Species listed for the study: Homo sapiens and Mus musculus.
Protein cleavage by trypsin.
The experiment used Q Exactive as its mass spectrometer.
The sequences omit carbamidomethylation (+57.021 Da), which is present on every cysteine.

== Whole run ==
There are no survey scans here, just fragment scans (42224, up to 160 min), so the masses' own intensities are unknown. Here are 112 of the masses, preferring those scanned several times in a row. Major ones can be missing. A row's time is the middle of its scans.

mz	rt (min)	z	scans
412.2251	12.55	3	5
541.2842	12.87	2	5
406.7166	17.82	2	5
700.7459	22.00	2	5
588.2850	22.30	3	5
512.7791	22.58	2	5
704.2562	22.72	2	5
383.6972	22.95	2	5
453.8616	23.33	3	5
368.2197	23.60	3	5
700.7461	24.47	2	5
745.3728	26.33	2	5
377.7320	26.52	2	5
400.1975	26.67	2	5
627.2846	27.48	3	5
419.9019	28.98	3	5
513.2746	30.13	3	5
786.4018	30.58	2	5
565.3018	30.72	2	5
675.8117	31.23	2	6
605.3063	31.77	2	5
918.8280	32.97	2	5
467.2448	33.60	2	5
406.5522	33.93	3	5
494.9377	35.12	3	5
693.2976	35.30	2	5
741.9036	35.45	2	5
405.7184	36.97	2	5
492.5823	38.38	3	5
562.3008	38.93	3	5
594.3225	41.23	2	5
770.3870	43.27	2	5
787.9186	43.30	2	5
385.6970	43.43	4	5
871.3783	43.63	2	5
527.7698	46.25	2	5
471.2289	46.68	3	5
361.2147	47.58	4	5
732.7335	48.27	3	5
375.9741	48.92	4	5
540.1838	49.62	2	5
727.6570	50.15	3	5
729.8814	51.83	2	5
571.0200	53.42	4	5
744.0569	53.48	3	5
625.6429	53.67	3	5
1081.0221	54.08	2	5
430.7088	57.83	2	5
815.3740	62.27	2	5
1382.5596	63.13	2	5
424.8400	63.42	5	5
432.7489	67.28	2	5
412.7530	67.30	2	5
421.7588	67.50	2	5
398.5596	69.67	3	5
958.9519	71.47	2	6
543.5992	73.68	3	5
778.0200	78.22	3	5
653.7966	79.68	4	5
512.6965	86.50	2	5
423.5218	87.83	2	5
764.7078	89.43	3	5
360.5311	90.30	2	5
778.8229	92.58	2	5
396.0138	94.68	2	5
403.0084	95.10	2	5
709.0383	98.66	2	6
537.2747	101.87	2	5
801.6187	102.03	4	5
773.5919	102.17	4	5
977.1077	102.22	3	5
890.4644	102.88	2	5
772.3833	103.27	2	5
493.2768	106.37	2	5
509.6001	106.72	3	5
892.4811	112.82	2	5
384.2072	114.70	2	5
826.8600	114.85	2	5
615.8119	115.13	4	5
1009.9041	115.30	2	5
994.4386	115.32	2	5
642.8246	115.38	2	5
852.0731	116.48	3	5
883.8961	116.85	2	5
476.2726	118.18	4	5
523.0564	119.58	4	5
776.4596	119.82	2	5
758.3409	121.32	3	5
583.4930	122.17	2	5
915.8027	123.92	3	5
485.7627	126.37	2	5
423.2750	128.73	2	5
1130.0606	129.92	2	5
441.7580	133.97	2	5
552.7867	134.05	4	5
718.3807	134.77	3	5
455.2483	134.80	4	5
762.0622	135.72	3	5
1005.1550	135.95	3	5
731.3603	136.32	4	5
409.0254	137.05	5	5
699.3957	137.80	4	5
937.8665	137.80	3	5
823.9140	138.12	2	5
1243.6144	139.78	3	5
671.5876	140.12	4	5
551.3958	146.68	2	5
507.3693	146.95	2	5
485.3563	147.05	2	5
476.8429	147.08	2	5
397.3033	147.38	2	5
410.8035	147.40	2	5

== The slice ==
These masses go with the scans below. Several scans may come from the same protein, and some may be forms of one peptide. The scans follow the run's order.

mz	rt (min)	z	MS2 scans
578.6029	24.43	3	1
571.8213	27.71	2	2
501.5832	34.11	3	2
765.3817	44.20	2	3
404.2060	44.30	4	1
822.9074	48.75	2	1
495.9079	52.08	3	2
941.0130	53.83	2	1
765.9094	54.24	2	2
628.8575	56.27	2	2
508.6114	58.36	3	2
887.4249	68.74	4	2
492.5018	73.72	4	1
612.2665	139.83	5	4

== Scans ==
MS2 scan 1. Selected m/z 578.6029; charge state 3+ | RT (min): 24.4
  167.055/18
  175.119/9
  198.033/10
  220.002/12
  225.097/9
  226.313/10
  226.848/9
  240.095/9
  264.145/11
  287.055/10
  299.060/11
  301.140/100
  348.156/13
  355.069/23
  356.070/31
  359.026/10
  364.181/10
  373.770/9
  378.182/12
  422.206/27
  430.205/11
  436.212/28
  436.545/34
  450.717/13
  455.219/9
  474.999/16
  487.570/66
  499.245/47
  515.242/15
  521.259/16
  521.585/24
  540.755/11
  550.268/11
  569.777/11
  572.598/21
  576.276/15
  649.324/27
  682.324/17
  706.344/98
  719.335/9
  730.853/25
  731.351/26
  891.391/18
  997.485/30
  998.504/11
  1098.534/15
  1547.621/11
Possible sequences: {"GDTPGHATPGHGGATSSAR": "near certain"}
Matched peaks:
  167.055/18 ?
  175.119/9 y1+
  198.033/10 ?
  220.002/12 ?
  225.097/9 ?
  226.313/10 ?
  226.848/9 ?
  240.095/9 ?
  264.145/11 ?
  287.055/10 ?
  299.060/11 ?
  301.140/100 ?
  348.156/13 ?
  355.069/23 ?
  356.070/31 ?
  359.026/10 ?
  364.181/10 ?
  373.770/9 ?
  378.182/12 ?
  422.206/27 y9++
  430.205/11 ?
  436.212/28 ?
  436.545/34 ?
  450.717/13 y10++
  455.219/9 ?
  474.999/16 ?
  487.570/66 y16+++
  499.245/47 y11++
  515.242/15 ?
  521.259/16 y5+
  521.585/24 ?
  540.755/11 y12-H2O++
  550.268/11 ?
  569.777/11 ?
  572.598/21 prec-H2O+++
  576.276/15 y13-H2O++
  649.324/27 y7+
  682.324/17 y15++
  706.344/98 y8+
  719.335/9 ?
  730.853/25 y16++
  731.351/26 y16++ isotope
  891.391/18 b10+
  997.485/30 y11+
  998.504/11 ?
  1098.534/15 y12+
  1547.621/11 ?

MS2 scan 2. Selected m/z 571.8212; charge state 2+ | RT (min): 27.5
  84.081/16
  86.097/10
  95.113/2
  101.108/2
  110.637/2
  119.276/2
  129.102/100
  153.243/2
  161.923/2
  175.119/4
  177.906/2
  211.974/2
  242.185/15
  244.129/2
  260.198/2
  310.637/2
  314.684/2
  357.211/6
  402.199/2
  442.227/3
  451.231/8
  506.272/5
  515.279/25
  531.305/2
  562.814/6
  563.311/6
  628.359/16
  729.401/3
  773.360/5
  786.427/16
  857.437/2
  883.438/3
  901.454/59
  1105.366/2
Possible sequences: {"IKN[Deamidated]GTPPMRK": "near certain"}
Matched peaks:
  84.081/16 Imm-K-NH3
  86.097/10 Imm-L/I
  95.113/2 ?
  101.108/2 Imm-K
  110.637/2 ?
  119.276/2 ?
  129.102/100 y1-H2O+
  153.243/2 ?
  161.923/2 ?
  175.119/4 ?
  177.906/2 ?
  211.974/2 ?
  242.185/15 b2+
  244.129/2 internal KN[Deamidated]
  260.198/2 ?
  310.637/2 ?
  314.684/2 y5++
  357.211/6 b3+
  402.199/2 internal KN[Deamidated]GT
  442.227/3 y8-H2O++
  451.231/8 y8++
  506.272/5 y9-H2O++
  515.279/25 b5+
  531.305/2 y4+
  562.814/6 prec-H2O++
  563.311/6 prec-NH3++
  628.359/16 y5+
  729.401/3 y6+
  773.360/5 ?
  786.427/16 y7+
  857.437/2 ?
  883.438/3 y8-H2O+
  901.454/59 y8+
  1105.366/2 ?

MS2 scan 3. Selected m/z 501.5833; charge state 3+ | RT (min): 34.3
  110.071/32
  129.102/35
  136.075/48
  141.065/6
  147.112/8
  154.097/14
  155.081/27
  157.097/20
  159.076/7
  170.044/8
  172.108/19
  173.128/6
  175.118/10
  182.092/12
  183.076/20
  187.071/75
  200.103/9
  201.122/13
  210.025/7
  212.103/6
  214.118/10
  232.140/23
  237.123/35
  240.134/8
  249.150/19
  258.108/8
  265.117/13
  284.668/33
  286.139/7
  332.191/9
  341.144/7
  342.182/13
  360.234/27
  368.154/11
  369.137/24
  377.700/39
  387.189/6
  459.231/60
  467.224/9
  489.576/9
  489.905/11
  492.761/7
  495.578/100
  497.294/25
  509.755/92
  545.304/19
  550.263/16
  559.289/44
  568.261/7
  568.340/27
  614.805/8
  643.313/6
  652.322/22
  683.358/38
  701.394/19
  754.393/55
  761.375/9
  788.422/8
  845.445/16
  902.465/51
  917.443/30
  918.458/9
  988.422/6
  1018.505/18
Possible sequences: {"QAGEVTYADAHKGR": "near certain"}
Matched peaks:
  110.071/32 Imm-H
  129.102/35 ?
  136.075/48 Imm-Y
  141.065/6 ?
  147.112/8 ?
  154.097/14 ?
  155.081/27 ?
  157.097/20 ?
  159.076/7 internal GE-CO
  170.044/8 ?
  172.108/19 a2+
  173.128/6 internal VT-CO
  175.118/10 y1+
  182.092/12 b2-H2O+
  183.076/20 b2-NH3+
  187.071/75 internal GE
  200.103/9 b2+
  201.122/13 internal VT
  210.025/7 ?
  212.103/6 ?
  214.118/10 ?
  232.140/23 y2+
  237.123/35 internal TY-CO
  240.134/8 ?
  249.150/19 y4++
  258.108/8 internal AGE
  265.117/13 internal TY
  284.668/33 y5++
  286.139/7 internal GEV
  332.191/9 ?
  341.144/7 ?
  342.182/13 y6++
  360.234/27 y3+
  368.154/11 b4-H2O+
  369.137/24 b4-NH3+
  377.700/39 y7++
  387.189/6 internal GEVT
  459.231/60 y8++
  467.224/9 b5-H2O+
  489.576/9 ?
  489.905/11 ?
  492.761/7 ?
  495.578/100 prec-H2O+++
  497.294/25 y4+
  509.755/92 y9++
  545.304/19 ?
  550.263/16 ?
  559.289/44 y10++
  568.261/7 ?
  568.340/27 ?
  614.805/8 y11-H2O++
  643.313/6 y12-H2O++
  652.322/22 y12++
  683.358/38 y6+
  701.394/19 ?
  754.393/55 y7+
  761.375/9 ?
  788.422/8 ?
  845.445/16 ?
  902.465/51 ?
  917.443/30 ?
  918.458/9 ?
  988.422/6 ?
  1018.505/18 y9+

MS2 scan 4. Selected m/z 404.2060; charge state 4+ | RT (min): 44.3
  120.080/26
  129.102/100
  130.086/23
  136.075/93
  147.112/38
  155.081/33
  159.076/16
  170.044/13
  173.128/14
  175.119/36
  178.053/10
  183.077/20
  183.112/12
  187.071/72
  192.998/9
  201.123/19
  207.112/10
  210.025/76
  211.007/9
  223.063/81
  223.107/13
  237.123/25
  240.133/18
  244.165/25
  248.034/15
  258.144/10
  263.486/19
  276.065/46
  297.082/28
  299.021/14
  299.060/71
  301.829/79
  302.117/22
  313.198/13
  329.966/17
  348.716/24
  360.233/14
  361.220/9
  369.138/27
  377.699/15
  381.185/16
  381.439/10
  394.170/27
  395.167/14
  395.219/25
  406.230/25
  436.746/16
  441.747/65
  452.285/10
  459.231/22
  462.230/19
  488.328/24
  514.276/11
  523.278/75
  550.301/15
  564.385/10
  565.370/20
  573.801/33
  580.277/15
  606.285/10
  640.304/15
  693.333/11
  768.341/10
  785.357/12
Possible sequences: {"[Gln->pyro-Glu]-QAGEVTYADAHKGRK": "near certain"}
Matched peaks:
  120.080/26 ?
  129.102/100 y1-H2O+
  130.086/23 y1-NH3+
  136.075/93 Imm-Y
  147.112/38 y1+
  155.081/33 a2+
  159.076/16 ?
  170.044/13 ?
  173.128/14 ?
  175.119/36 ?
  178.053/10 ?
  183.077/20 b2+
  183.112/12 ?
  187.071/72 ?
  192.998/9 ?
  201.123/19 ?
  207.112/10 ?
  210.025/76 ?
  211.007/9 ?
  223.063/81 ?
  223.107/13 ?
  237.123/25 ?
  240.133/18 ?
  244.165/25 ?
  248.034/15 ?
  258.144/10 ?
  263.486/19 ?
  276.065/46 ?
  297.082/28 ?
  299.021/14 ?
  299.060/71 ?
  301.829/79 ?
  302.117/22 ?
  313.198/13 y5++
  329.966/17 ?
  348.716/24 y6++
  360.233/14 y3+
  361.220/9 ?
  369.138/27 b4+
  377.699/15 ?
  381.185/16 ?
  381.439/10 ?
  394.170/27 ?
  395.167/14 internal ADAH
  395.219/25 ?
  406.230/25 y7++
  436.746/16 ?
  441.747/65 y8++
  452.285/10 ?
  459.231/22 ?
  462.230/19 ?
  488.328/24 y4+
  514.276/11 y9-H2O++
  523.278/75 y9++
  550.301/15 ?
  564.385/10 ?
  565.370/20 ?
  573.801/33 y10++
  580.277/15 ?
  606.285/10 ?
  640.304/15 ?
  693.333/11 ?
  768.341/10 ?
  785.357/12 ?

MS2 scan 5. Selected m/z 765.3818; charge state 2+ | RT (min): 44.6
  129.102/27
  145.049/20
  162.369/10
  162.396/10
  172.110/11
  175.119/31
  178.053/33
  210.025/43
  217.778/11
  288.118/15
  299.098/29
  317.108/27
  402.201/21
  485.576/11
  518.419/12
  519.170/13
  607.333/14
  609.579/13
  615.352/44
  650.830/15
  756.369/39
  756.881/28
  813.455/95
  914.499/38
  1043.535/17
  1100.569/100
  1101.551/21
Possible sequences: {"GGDSIGETPTPGASKR": "very likely"}
Matched peaks:
  129.102/27 ?
  145.049/20 ?
  162.369/10 ?
  162.396/10 ?
  172.110/11 ?
  175.119/31 y1+
  178.053/33 ?
  210.025/43 ?
  217.778/11 ?
  288.118/15 internal GET
  299.098/29 b4-H2O+
  317.108/27 b4+
  402.201/21 ?
  485.576/11 ?
  518.419/12 ?
  519.170/13 ?
  607.333/14 y12++
  609.579/13 ?
  615.352/44 y6+
  650.830/15 ?
  756.369/39 prec-H2O++
  756.881/28 prec-NH3++
  813.455/95 y8+
  914.499/38 y9+
  1043.535/17 y10+
  1100.569/100 y11+
  1101.551/21 ?

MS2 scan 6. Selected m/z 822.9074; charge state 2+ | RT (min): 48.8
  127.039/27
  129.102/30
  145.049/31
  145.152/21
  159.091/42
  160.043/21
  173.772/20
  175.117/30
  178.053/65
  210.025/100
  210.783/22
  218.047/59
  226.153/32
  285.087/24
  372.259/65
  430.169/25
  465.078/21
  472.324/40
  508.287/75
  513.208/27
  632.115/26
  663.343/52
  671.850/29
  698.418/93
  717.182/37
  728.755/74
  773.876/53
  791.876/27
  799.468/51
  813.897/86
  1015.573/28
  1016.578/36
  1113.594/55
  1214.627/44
Possible sequences: {"WDQTADQTPGATPKK isolated at M+1": "very likely"}
Matched peaks:
  127.039/27 ?
  129.102/30 y1-H2O+
  145.049/31 ?
  145.152/21 ?
  159.091/42 Imm-W
  160.043/21 ?
  173.772/20 ?
  175.117/30 ?
  178.053/65 ?
  210.025/100 ?
  210.783/22 ?
  218.047/59 ?
  226.153/32 ?
  285.087/24 ?
  372.259/65 y3+
  430.169/25 b3+
  465.078/21 ?
  472.324/40 ?
  508.287/75 ?
  513.208/27 b4-H2O+
  632.115/26 ?
  663.343/52 y13-NH3++
  671.850/29 y13++
  698.418/93 y7+
  717.182/37 ?
  728.755/74 ?
  773.876/53 ?
  791.876/27 ?
  799.468/51 y8+
  813.897/86 prec-NH3++
  1015.573/28 ?
  1016.578/36 ?
  1113.594/55 y11+
  1214.627/44 y12+

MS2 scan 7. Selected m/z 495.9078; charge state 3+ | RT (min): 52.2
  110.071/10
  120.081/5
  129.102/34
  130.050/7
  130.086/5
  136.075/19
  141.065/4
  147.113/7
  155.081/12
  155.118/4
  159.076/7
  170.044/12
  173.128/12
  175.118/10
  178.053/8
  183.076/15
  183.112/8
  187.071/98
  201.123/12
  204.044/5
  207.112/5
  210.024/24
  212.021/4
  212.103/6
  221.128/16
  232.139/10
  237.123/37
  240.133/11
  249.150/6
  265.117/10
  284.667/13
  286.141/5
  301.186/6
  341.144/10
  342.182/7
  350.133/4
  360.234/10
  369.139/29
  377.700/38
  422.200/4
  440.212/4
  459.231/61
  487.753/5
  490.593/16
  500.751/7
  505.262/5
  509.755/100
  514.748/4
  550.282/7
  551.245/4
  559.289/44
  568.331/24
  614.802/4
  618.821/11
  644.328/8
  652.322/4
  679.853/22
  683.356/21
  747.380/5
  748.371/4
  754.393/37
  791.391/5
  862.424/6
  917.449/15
Compared with scan 3, this peptide measures about 17.03 Da lighter. Shared peaks include scan 3's y6+, y6++, y7+, y7++, y8++, y9++, y10++ and y12++. Moved by the same mass: that scan's b2+ to 183.08.
Possible sequences: {"[Gln->pyro-Glu]-QAGEVTYADAHKGR": "near certain"}
Matched peaks:
  110.071/10 Imm-H
  120.081/5 ?
  129.102/34 ?
  130.050/7 ?
  130.086/5 ?
  136.075/19 Imm-Y
  141.065/4 ?
  147.113/7 ?
  155.081/12 a2+
  155.118/4 ?
  159.076/7 internal GE-CO
  170.044/12 ?
  173.128/12 internal VT-CO
  175.118/10 y1+
  178.053/8 ?
  183.076/15 b2+
  183.112/8 internal VT-H2O
  187.071/98 internal GE
  201.123/12 internal VT
  204.044/5 ?
  207.112/5 ?
  210.024/24 ?
  212.021/4 ?
  212.103/6 a3+
  221.128/16 ?
  232.139/10 y2+
  237.123/37 internal TY-CO
  240.133/11 ?
  249.150/6 y4++
  265.117/10 internal TY
  284.667/13 y5++
  286.141/5 internal GEV
  301.186/6 ?
  341.144/10 a4+
  342.182/7 y6++
  350.133/4 internal YAD
  360.234/10 y3+
  369.139/29 b4+
  377.700/38 y7++
  422.200/4 ?
  440.212/4 ?
  459.231/61 y8++
  487.753/5 ?
  490.593/16 ?
  500.751/7 y9-H2O++
  505.262/5 ?
  509.755/100 y9++
  514.748/4 ?
  550.282/7 y10-H2O++
  551.245/4 b6-H2O+
  559.289/44 y10++
  568.331/24 y5+
  614.802/4 y11-H2O++
  618.821/11 ?
  644.328/8 ?
  652.322/4 y12++
  679.853/22 ?
  683.356/21 y6+
  747.380/5 ?
  748.371/4 ?
  754.393/37 y7+
  791.391/5 ?
  862.424/6 ?
  917.449/15 y8+

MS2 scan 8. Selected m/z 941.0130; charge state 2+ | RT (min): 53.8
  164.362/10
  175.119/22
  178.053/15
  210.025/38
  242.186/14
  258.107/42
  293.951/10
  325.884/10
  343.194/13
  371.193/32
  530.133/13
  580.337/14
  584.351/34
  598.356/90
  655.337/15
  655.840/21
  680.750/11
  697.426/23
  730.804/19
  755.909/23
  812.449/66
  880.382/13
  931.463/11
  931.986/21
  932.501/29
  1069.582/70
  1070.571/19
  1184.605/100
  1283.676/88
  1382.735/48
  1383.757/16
Possible sequences: {"AGELKVVN[Deamidated]GAAASQPPSKR": "very likely"}
Matched peaks:
  164.362/10 ?
  175.119/22 y1+
  178.053/15 ?
  210.025/38 ?
  242.186/14 internal LK
  258.107/42 b3+
  293.951/10 ?
  325.884/10 ?
  343.194/13 ?
  371.193/32 b4+
  530.133/13 ?
  580.337/14 b6-H2O+
  584.351/34 y5+
  598.356/90 b6+
  655.337/15 ?
  655.840/21 ?
  680.750/11 ?
  697.426/23 b7+
  730.804/19 ?
  755.909/23 y15++
  812.449/66 b8+
  880.382/13 ?
  931.463/11 ?
  931.986/21 ?
  932.501/29 prec-NH3++
  1069.582/70 y11+
  1070.571/19 ?
  1184.605/100 y12+
  1283.676/88 y13+
  1382.735/48 y14+
  1383.757/16 ?

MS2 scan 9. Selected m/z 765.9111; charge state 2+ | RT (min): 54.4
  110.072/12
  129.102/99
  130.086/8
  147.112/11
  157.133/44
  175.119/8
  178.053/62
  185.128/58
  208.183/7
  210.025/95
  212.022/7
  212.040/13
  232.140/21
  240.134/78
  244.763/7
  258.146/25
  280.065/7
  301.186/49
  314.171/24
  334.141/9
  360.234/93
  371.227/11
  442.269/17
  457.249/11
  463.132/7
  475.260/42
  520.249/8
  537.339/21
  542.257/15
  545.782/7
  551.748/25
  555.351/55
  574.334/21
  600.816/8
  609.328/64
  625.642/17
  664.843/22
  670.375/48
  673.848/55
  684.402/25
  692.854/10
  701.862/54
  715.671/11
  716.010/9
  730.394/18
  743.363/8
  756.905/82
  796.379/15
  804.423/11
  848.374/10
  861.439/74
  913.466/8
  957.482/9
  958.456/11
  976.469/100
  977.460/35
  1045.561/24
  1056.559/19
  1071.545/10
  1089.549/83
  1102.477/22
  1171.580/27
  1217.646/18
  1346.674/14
Possible sequences: {"ALEKLDGTEVN[Deamidated]GRK": "near certain"}
Matched peaks:
  110.072/12 ?
  129.102/99 y1-H2O+
  130.086/8 y1-NH3+
  147.112/11 y1+
  157.133/44 a2+
  175.119/8 ?
  178.053/62 ?
  185.128/58 b2+
  208.183/7 ?
  210.025/95 ?
  212.022/7 ?
  212.040/13 ?
  232.140/21 ?
  240.134/78 internal EK-H2O
  244.763/7 ?
  258.146/25 internal EK
  280.065/7 ?
  301.186/49 ?
  314.171/24 b3+
  334.141/9 ?
  360.234/93 y3+
  371.227/11 internal LEK
  442.269/17 b4+
  457.249/11 y4-H2O+
  463.132/7 ?
  475.260/42 y4+
  520.249/8 ?
  537.339/21 b5-H2O+
  542.257/15 ?
  545.782/7 ?
  551.748/25 ?
  555.351/55 b5+
  574.334/21 y5+
  600.816/8 y11-NH3++
  609.328/64 y11++
  625.642/17 ?
  664.843/22 y12-H2O++
  670.375/48 b6+
  673.848/55 y12++
  684.402/25 ?
  692.854/10 b13++
  701.862/54 ?
  715.671/11 ?
  716.010/9 ?
  730.394/18 y13++
  743.363/8 ?
  756.905/82 prec-H2O++
  796.379/15 ?
  804.423/11 y7+
  848.374/10 ?
  861.439/74 y8+
  913.466/8 ?
  957.482/9 b9+
  958.456/11 y9-H2O+
  976.469/100 y9+
  977.460/35 ?
  1045.561/24 ?
  1056.559/19 b10+
  1071.545/10 y10-H2O+
  1089.549/83 y10+
  1102.477/22 ?
  1171.580/27 b11+
  1217.646/18 y11+
  1346.674/14 y12+

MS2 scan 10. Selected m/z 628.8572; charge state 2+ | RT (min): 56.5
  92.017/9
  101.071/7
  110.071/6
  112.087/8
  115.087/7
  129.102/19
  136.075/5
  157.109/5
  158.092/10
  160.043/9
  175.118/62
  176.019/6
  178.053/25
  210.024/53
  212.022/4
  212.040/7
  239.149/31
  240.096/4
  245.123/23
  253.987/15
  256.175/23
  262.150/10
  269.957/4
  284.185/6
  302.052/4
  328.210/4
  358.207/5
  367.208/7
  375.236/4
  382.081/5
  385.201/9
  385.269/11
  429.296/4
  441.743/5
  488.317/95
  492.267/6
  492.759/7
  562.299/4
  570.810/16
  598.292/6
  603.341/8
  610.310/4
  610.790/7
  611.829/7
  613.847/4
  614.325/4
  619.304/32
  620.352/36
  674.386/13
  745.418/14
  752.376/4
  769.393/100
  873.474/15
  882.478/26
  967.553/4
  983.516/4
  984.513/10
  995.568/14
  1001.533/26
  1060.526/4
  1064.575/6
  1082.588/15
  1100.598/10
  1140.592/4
Possible sequences: {"VRQQAADLISR": "near certain"}
Matched peaks:
  92.017/9 ?
  101.071/7 Imm-Q
  110.071/6 ?
  112.087/8 Imm-R-NH3
  115.087/7 ?
  129.102/19 ?
  136.075/5 ?
  157.109/5 y1-H2O+
  158.092/10 y1-NH3+
  160.043/9 ?
  175.118/62 y1+
  176.019/6 ?
  178.053/25 ?
  210.024/53 ?
  212.022/4 ?
  212.040/7 ?
  239.149/31 b2-NH3+
  240.096/4 ?
  245.123/23 y2-NH3+
  253.987/15 ?
  256.175/23 b2+
  262.150/10 y2+
  269.957/4 ?
  284.185/6 ?
  302.052/4 ?
  328.210/4 ?
  358.207/5 y3-NH3+
  367.208/7 b3-NH3+
  375.236/4 y3+
  382.081/5 ?
  385.201/9 b7++
  385.269/11 ?
  429.296/4 ?
  441.743/5 b8++
  488.317/95 y4+
  492.267/6 y9-H2O++
  492.759/7 y9-NH3++
  562.299/4 ?
  570.810/16 y10-NH3++
  598.292/6 ?
  603.341/8 y5+
  610.310/4 ?
  610.790/7 ?
  611.829/7 ?
  613.847/4 ?
  614.325/4 ?
  619.304/32 ?
  620.352/36 ?
  674.386/13 y6+
  745.418/14 y7+
  752.376/4 b7-NH3+
  769.393/100 b7+
  873.474/15 y8+
  882.478/26 b8+
  967.553/4 ?
  983.516/4 y9-H2O+
  984.513/10 y9-NH3+
  995.568/14 b9+
  1001.533/26 y9+
  1060.526/4 ?
  1064.575/6 b10-H2O+
  1082.588/15 b10+
  1100.598/10 ?
  1140.592/4 y10-NH3+

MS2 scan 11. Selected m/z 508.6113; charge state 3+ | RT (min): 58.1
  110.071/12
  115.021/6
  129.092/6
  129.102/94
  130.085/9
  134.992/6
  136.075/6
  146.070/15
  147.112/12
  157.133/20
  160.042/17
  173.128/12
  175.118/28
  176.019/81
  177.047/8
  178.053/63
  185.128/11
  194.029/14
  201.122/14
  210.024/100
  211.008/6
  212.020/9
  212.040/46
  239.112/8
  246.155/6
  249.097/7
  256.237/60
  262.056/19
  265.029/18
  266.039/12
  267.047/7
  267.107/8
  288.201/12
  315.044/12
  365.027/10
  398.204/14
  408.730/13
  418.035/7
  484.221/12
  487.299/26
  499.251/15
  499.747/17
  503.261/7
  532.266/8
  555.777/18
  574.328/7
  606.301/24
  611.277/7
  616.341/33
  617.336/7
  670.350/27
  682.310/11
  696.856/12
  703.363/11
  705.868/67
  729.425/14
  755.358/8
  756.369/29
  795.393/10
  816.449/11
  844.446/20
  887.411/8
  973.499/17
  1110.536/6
Possible sequences: {"IAKTHEDIEAQIR": "near certain"}
Matched peaks:
  110.071/12 Imm-H
  115.021/6 ?
  129.092/6 ?
  129.102/94 ?
  130.085/9 ?
  134.992/6 ?
  136.075/6 ?
  146.070/15 ?
  147.112/12 ?
  157.133/20 a2+
  160.042/17 ?
  173.128/12 ?
  175.118/28 y1+
  176.019/81 ?
  177.047/8 ?
  178.053/63 ?
  185.128/11 b2+
  194.029/14 ?
  201.122/14 ?
  210.024/100 ?
  211.008/6 ?
  212.020/9 ?
  212.040/46 ?
  239.112/8 ?
  246.155/6 ?
  249.097/7 ?
  256.237/60 ?
  262.056/19 ?
  265.029/18 ?
  266.039/12 ?
  267.047/7 ?
  267.107/8 ?
  288.201/12 y2+
  315.044/12 ?
  365.027/10 ?
  398.204/14 b7++
  408.730/13 ?
  418.035/7 ?
  484.221/12 ?
  487.299/26 y4+
  499.251/15 ?
  499.747/17 ?
  503.261/7 ?
  532.266/8 ?
  555.777/18 y9++
  574.328/7 ?
  606.301/24 y10++
  611.277/7 ?
  616.341/33 y5+
  617.336/7 ?
  670.350/27 y11++
  682.310/11 ?
  696.856/12 y12-H2O++
  703.363/11 ?
  705.868/67 y12++
  729.425/14 y6+
  755.358/8 ?
  756.369/29 ?
  795.393/10 b7+
  816.449/11 ?
  844.446/20 y7+
  887.411/8 ?
  973.499/17 y8+
  1110.536/6 y9+

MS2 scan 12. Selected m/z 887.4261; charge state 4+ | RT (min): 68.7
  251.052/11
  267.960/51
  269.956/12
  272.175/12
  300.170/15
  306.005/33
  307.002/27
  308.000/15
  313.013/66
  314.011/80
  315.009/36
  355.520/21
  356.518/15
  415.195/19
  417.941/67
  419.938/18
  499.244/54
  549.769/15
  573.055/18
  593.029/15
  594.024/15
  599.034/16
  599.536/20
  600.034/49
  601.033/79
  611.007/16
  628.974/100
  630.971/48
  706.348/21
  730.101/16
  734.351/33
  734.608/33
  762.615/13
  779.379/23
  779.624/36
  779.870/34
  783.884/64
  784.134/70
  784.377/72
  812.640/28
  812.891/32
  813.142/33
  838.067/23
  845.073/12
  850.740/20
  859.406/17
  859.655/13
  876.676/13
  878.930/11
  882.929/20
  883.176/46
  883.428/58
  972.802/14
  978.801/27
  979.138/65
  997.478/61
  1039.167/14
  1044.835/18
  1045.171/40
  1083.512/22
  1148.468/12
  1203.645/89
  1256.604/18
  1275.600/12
Compared with scan 1, the neutral mass is about 1812.89 Da heavier. Shared peaks include that scan's y8+, y11+ and y11++.
Possible sequences: {"IWDPTPSHTPAGAATPGRGDTPGHATPGHGGATSSAR": "toss-up"}
Matched peaks:
  251.052/11 ?
  267.960/51 ?
  269.956/12 ?
  272.175/12 a2+
  300.170/15 b2+
  306.005/33 ?
  307.002/27 ?
  308.000/15 ?
  313.013/66 ?
  314.011/80 ?
  315.009/36 ?
  355.520/21 ?
  356.518/15 ?
  415.195/19 b3+
  417.941/67 ?
  419.938/18 ?
  499.244/54 y11++
  549.769/15 y12++
  573.055/18 ?
  593.029/15 ?
  594.024/15 ?
  599.034/16 ?
  599.536/20 ?
  600.034/49 ?
  601.033/79 ?
  611.007/16 ?
  628.974/100 ?
  630.971/48 ?
  706.348/21 y8+
  730.101/16 ?
  734.351/33 ?
  734.608/33 ?
  762.615/13 ?
  779.379/23 b7-H2O+
  779.624/36 ?
  779.870/34 ?
  783.884/64 ?
  784.134/70 ?
  784.377/72 ?
  812.640/28 y35++++
  812.891/32 y35++++ isotope
  813.142/33 y35++++ 2nd isotope
  838.067/23 y28+++
  845.073/12 ?
  850.740/20 b26+++
  859.406/17 ?
  859.655/13 ?
  876.676/13 ?
  878.930/11 ?
  882.929/20 prec-H2O++++
  883.176/46 prec-NH3++++
  883.428/58 prec-NH3++++ isotope
  972.802/14 ?
  978.801/27 y32+++
  979.138/65 y32+++ isotope
  997.478/61 y11+
  1039.167/14 ?
  1044.835/18 y34+++
  1045.171/40 y34+++ isotope
  1083.512/22 b22-H2O++
  1148.468/12 ?
  1203.645/89 ?
  1256.604/18 y28++
  1275.600/12 b26++

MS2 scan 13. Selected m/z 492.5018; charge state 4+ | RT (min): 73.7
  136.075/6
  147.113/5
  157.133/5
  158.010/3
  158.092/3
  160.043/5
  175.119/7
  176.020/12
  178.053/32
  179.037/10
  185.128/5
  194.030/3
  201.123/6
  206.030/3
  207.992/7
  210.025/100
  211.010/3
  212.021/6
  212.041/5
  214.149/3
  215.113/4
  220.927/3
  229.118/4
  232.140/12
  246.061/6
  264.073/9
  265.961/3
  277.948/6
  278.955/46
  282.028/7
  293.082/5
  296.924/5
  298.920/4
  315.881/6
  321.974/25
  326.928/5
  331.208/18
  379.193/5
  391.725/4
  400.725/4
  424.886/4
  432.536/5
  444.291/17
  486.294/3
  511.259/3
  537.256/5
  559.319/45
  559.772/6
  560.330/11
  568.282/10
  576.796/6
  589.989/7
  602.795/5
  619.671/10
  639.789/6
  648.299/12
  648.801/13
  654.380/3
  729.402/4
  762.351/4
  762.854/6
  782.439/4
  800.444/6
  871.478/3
Possible sequences: {"NRHEKVQENCIDLVGR": "near certain"}
Matched peaks:
  136.075/6 ?
  147.113/5 ?
  157.133/5 ?
  158.010/3 ?
  158.092/3 y1-NH3+
  160.043/5 ?
  175.119/7 y1+
  176.020/12 ?
  178.053/32 ?
  179.037/10 ?
  185.128/5 ?
  194.030/3 ?
  201.123/6 ?
  206.030/3 ?
  207.992/7 ?
  210.025/100 ?
  211.010/3 ?
  212.021/6 ?
  212.041/5 ?
  214.149/3 ?
  215.113/4 y2-NH3+
  220.927/3 ?
  229.118/4 ?
  232.140/12 y2+
  246.061/6 ?
  264.073/9 ?
  265.961/3 ?
  277.948/6 ?
  278.955/46 ?
  282.028/7 ?
  293.082/5 ?
  296.924/5 ?
  298.920/4 ?
  315.881/6 ?
  321.974/25 ?
  326.928/5 ?
  331.208/18 y3+
  379.193/5 b9+++
  391.725/4 ?
  400.725/4 ?
  424.886/4 ?
  432.536/5 b10+++
  444.291/17 y4+
  486.294/3 ?
  511.259/3 b8++
  537.256/5 b4+
  559.319/45 y5+
  559.772/6 b9-NH3++
  560.330/11 ?
  568.282/10 b9++
  576.796/6 ?
  589.989/7 ?
  602.795/5 ?
  619.671/10 ?
  639.789/6 b10-NH3++
  648.299/12 b10++
  648.801/13 b10++ isotope
  654.380/3 ?
  729.402/4 ?
  762.351/4 b12++
  762.854/6 b12++ isotope
  782.439/4 ?
  800.444/6 ?
  871.478/3 ?

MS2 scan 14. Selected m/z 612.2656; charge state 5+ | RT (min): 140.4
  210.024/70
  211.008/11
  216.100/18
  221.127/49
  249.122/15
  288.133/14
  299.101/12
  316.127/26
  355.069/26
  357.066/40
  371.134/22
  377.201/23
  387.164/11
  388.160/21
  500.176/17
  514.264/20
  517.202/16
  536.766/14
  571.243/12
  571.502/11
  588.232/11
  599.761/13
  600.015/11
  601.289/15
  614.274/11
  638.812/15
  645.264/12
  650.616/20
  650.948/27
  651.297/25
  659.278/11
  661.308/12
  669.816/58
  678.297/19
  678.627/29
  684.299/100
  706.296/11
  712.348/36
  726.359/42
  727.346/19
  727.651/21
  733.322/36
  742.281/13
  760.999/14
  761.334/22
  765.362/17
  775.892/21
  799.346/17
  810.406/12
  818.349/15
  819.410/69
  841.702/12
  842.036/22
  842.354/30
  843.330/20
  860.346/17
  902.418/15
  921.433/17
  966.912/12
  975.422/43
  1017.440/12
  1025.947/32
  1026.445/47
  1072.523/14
Possible sequences: none found

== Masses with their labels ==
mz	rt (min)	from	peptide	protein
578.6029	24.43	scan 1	GDTPGHATPGHGGATSSAR	SF3B1
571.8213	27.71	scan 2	IKN[Deamidated]GTPPMRK	SF3B1
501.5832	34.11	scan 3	QAGEVTYADAHKGR	SRSF4
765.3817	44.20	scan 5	GGDSIGETPTPGASKR	SF3B1
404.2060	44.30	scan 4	[Gln->pyro-Glu]-QAGEVTYADAHKGRK	SRSF4
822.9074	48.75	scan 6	WDQTADQTPGATPKK isolated at M+1	SF3B1
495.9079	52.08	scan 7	[Gln->pyro-Glu]-QAGEVTYADAHKGR	SRSF4
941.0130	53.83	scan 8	AGELKVVN[Deamidated]GAAASQPPSKR	SF3B1
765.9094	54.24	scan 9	ALEKLDGTEVN[Deamidated]GRK	SRSF4
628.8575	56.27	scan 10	VRQQAADLISR	SF3B1
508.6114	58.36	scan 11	IAKTHEDIEAQIR	SF3B1
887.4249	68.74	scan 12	IWDPTPSHTPAGAATPGRGDTPGHATPGHGGATSSAR (uncertain)	SF3B1, if the peptide is right
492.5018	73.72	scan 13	NRHEKVQENCIDLVGR	SF3B1
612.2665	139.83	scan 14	unknown	-

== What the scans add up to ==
- Scans 1, 2, 5, 6, 8, 10, 11 and 13: 8 peptides of Splicing factor 3B subunit 1 (SF3B1, O75533). These scans cover residues 4-16, 178-196, 200-214, 271-289, 319-334, 504-513, 947-957 and 1026-1041 of its 1304 residues. Scan 12 may belong here too.
- Scans 3, 4, 7 and 9: 3 peptides of Serine/arginine-rich splicing factor 4 (SRSF4, Q08170). These scans cover residues 126-140 and 156-169 of its 494 residues.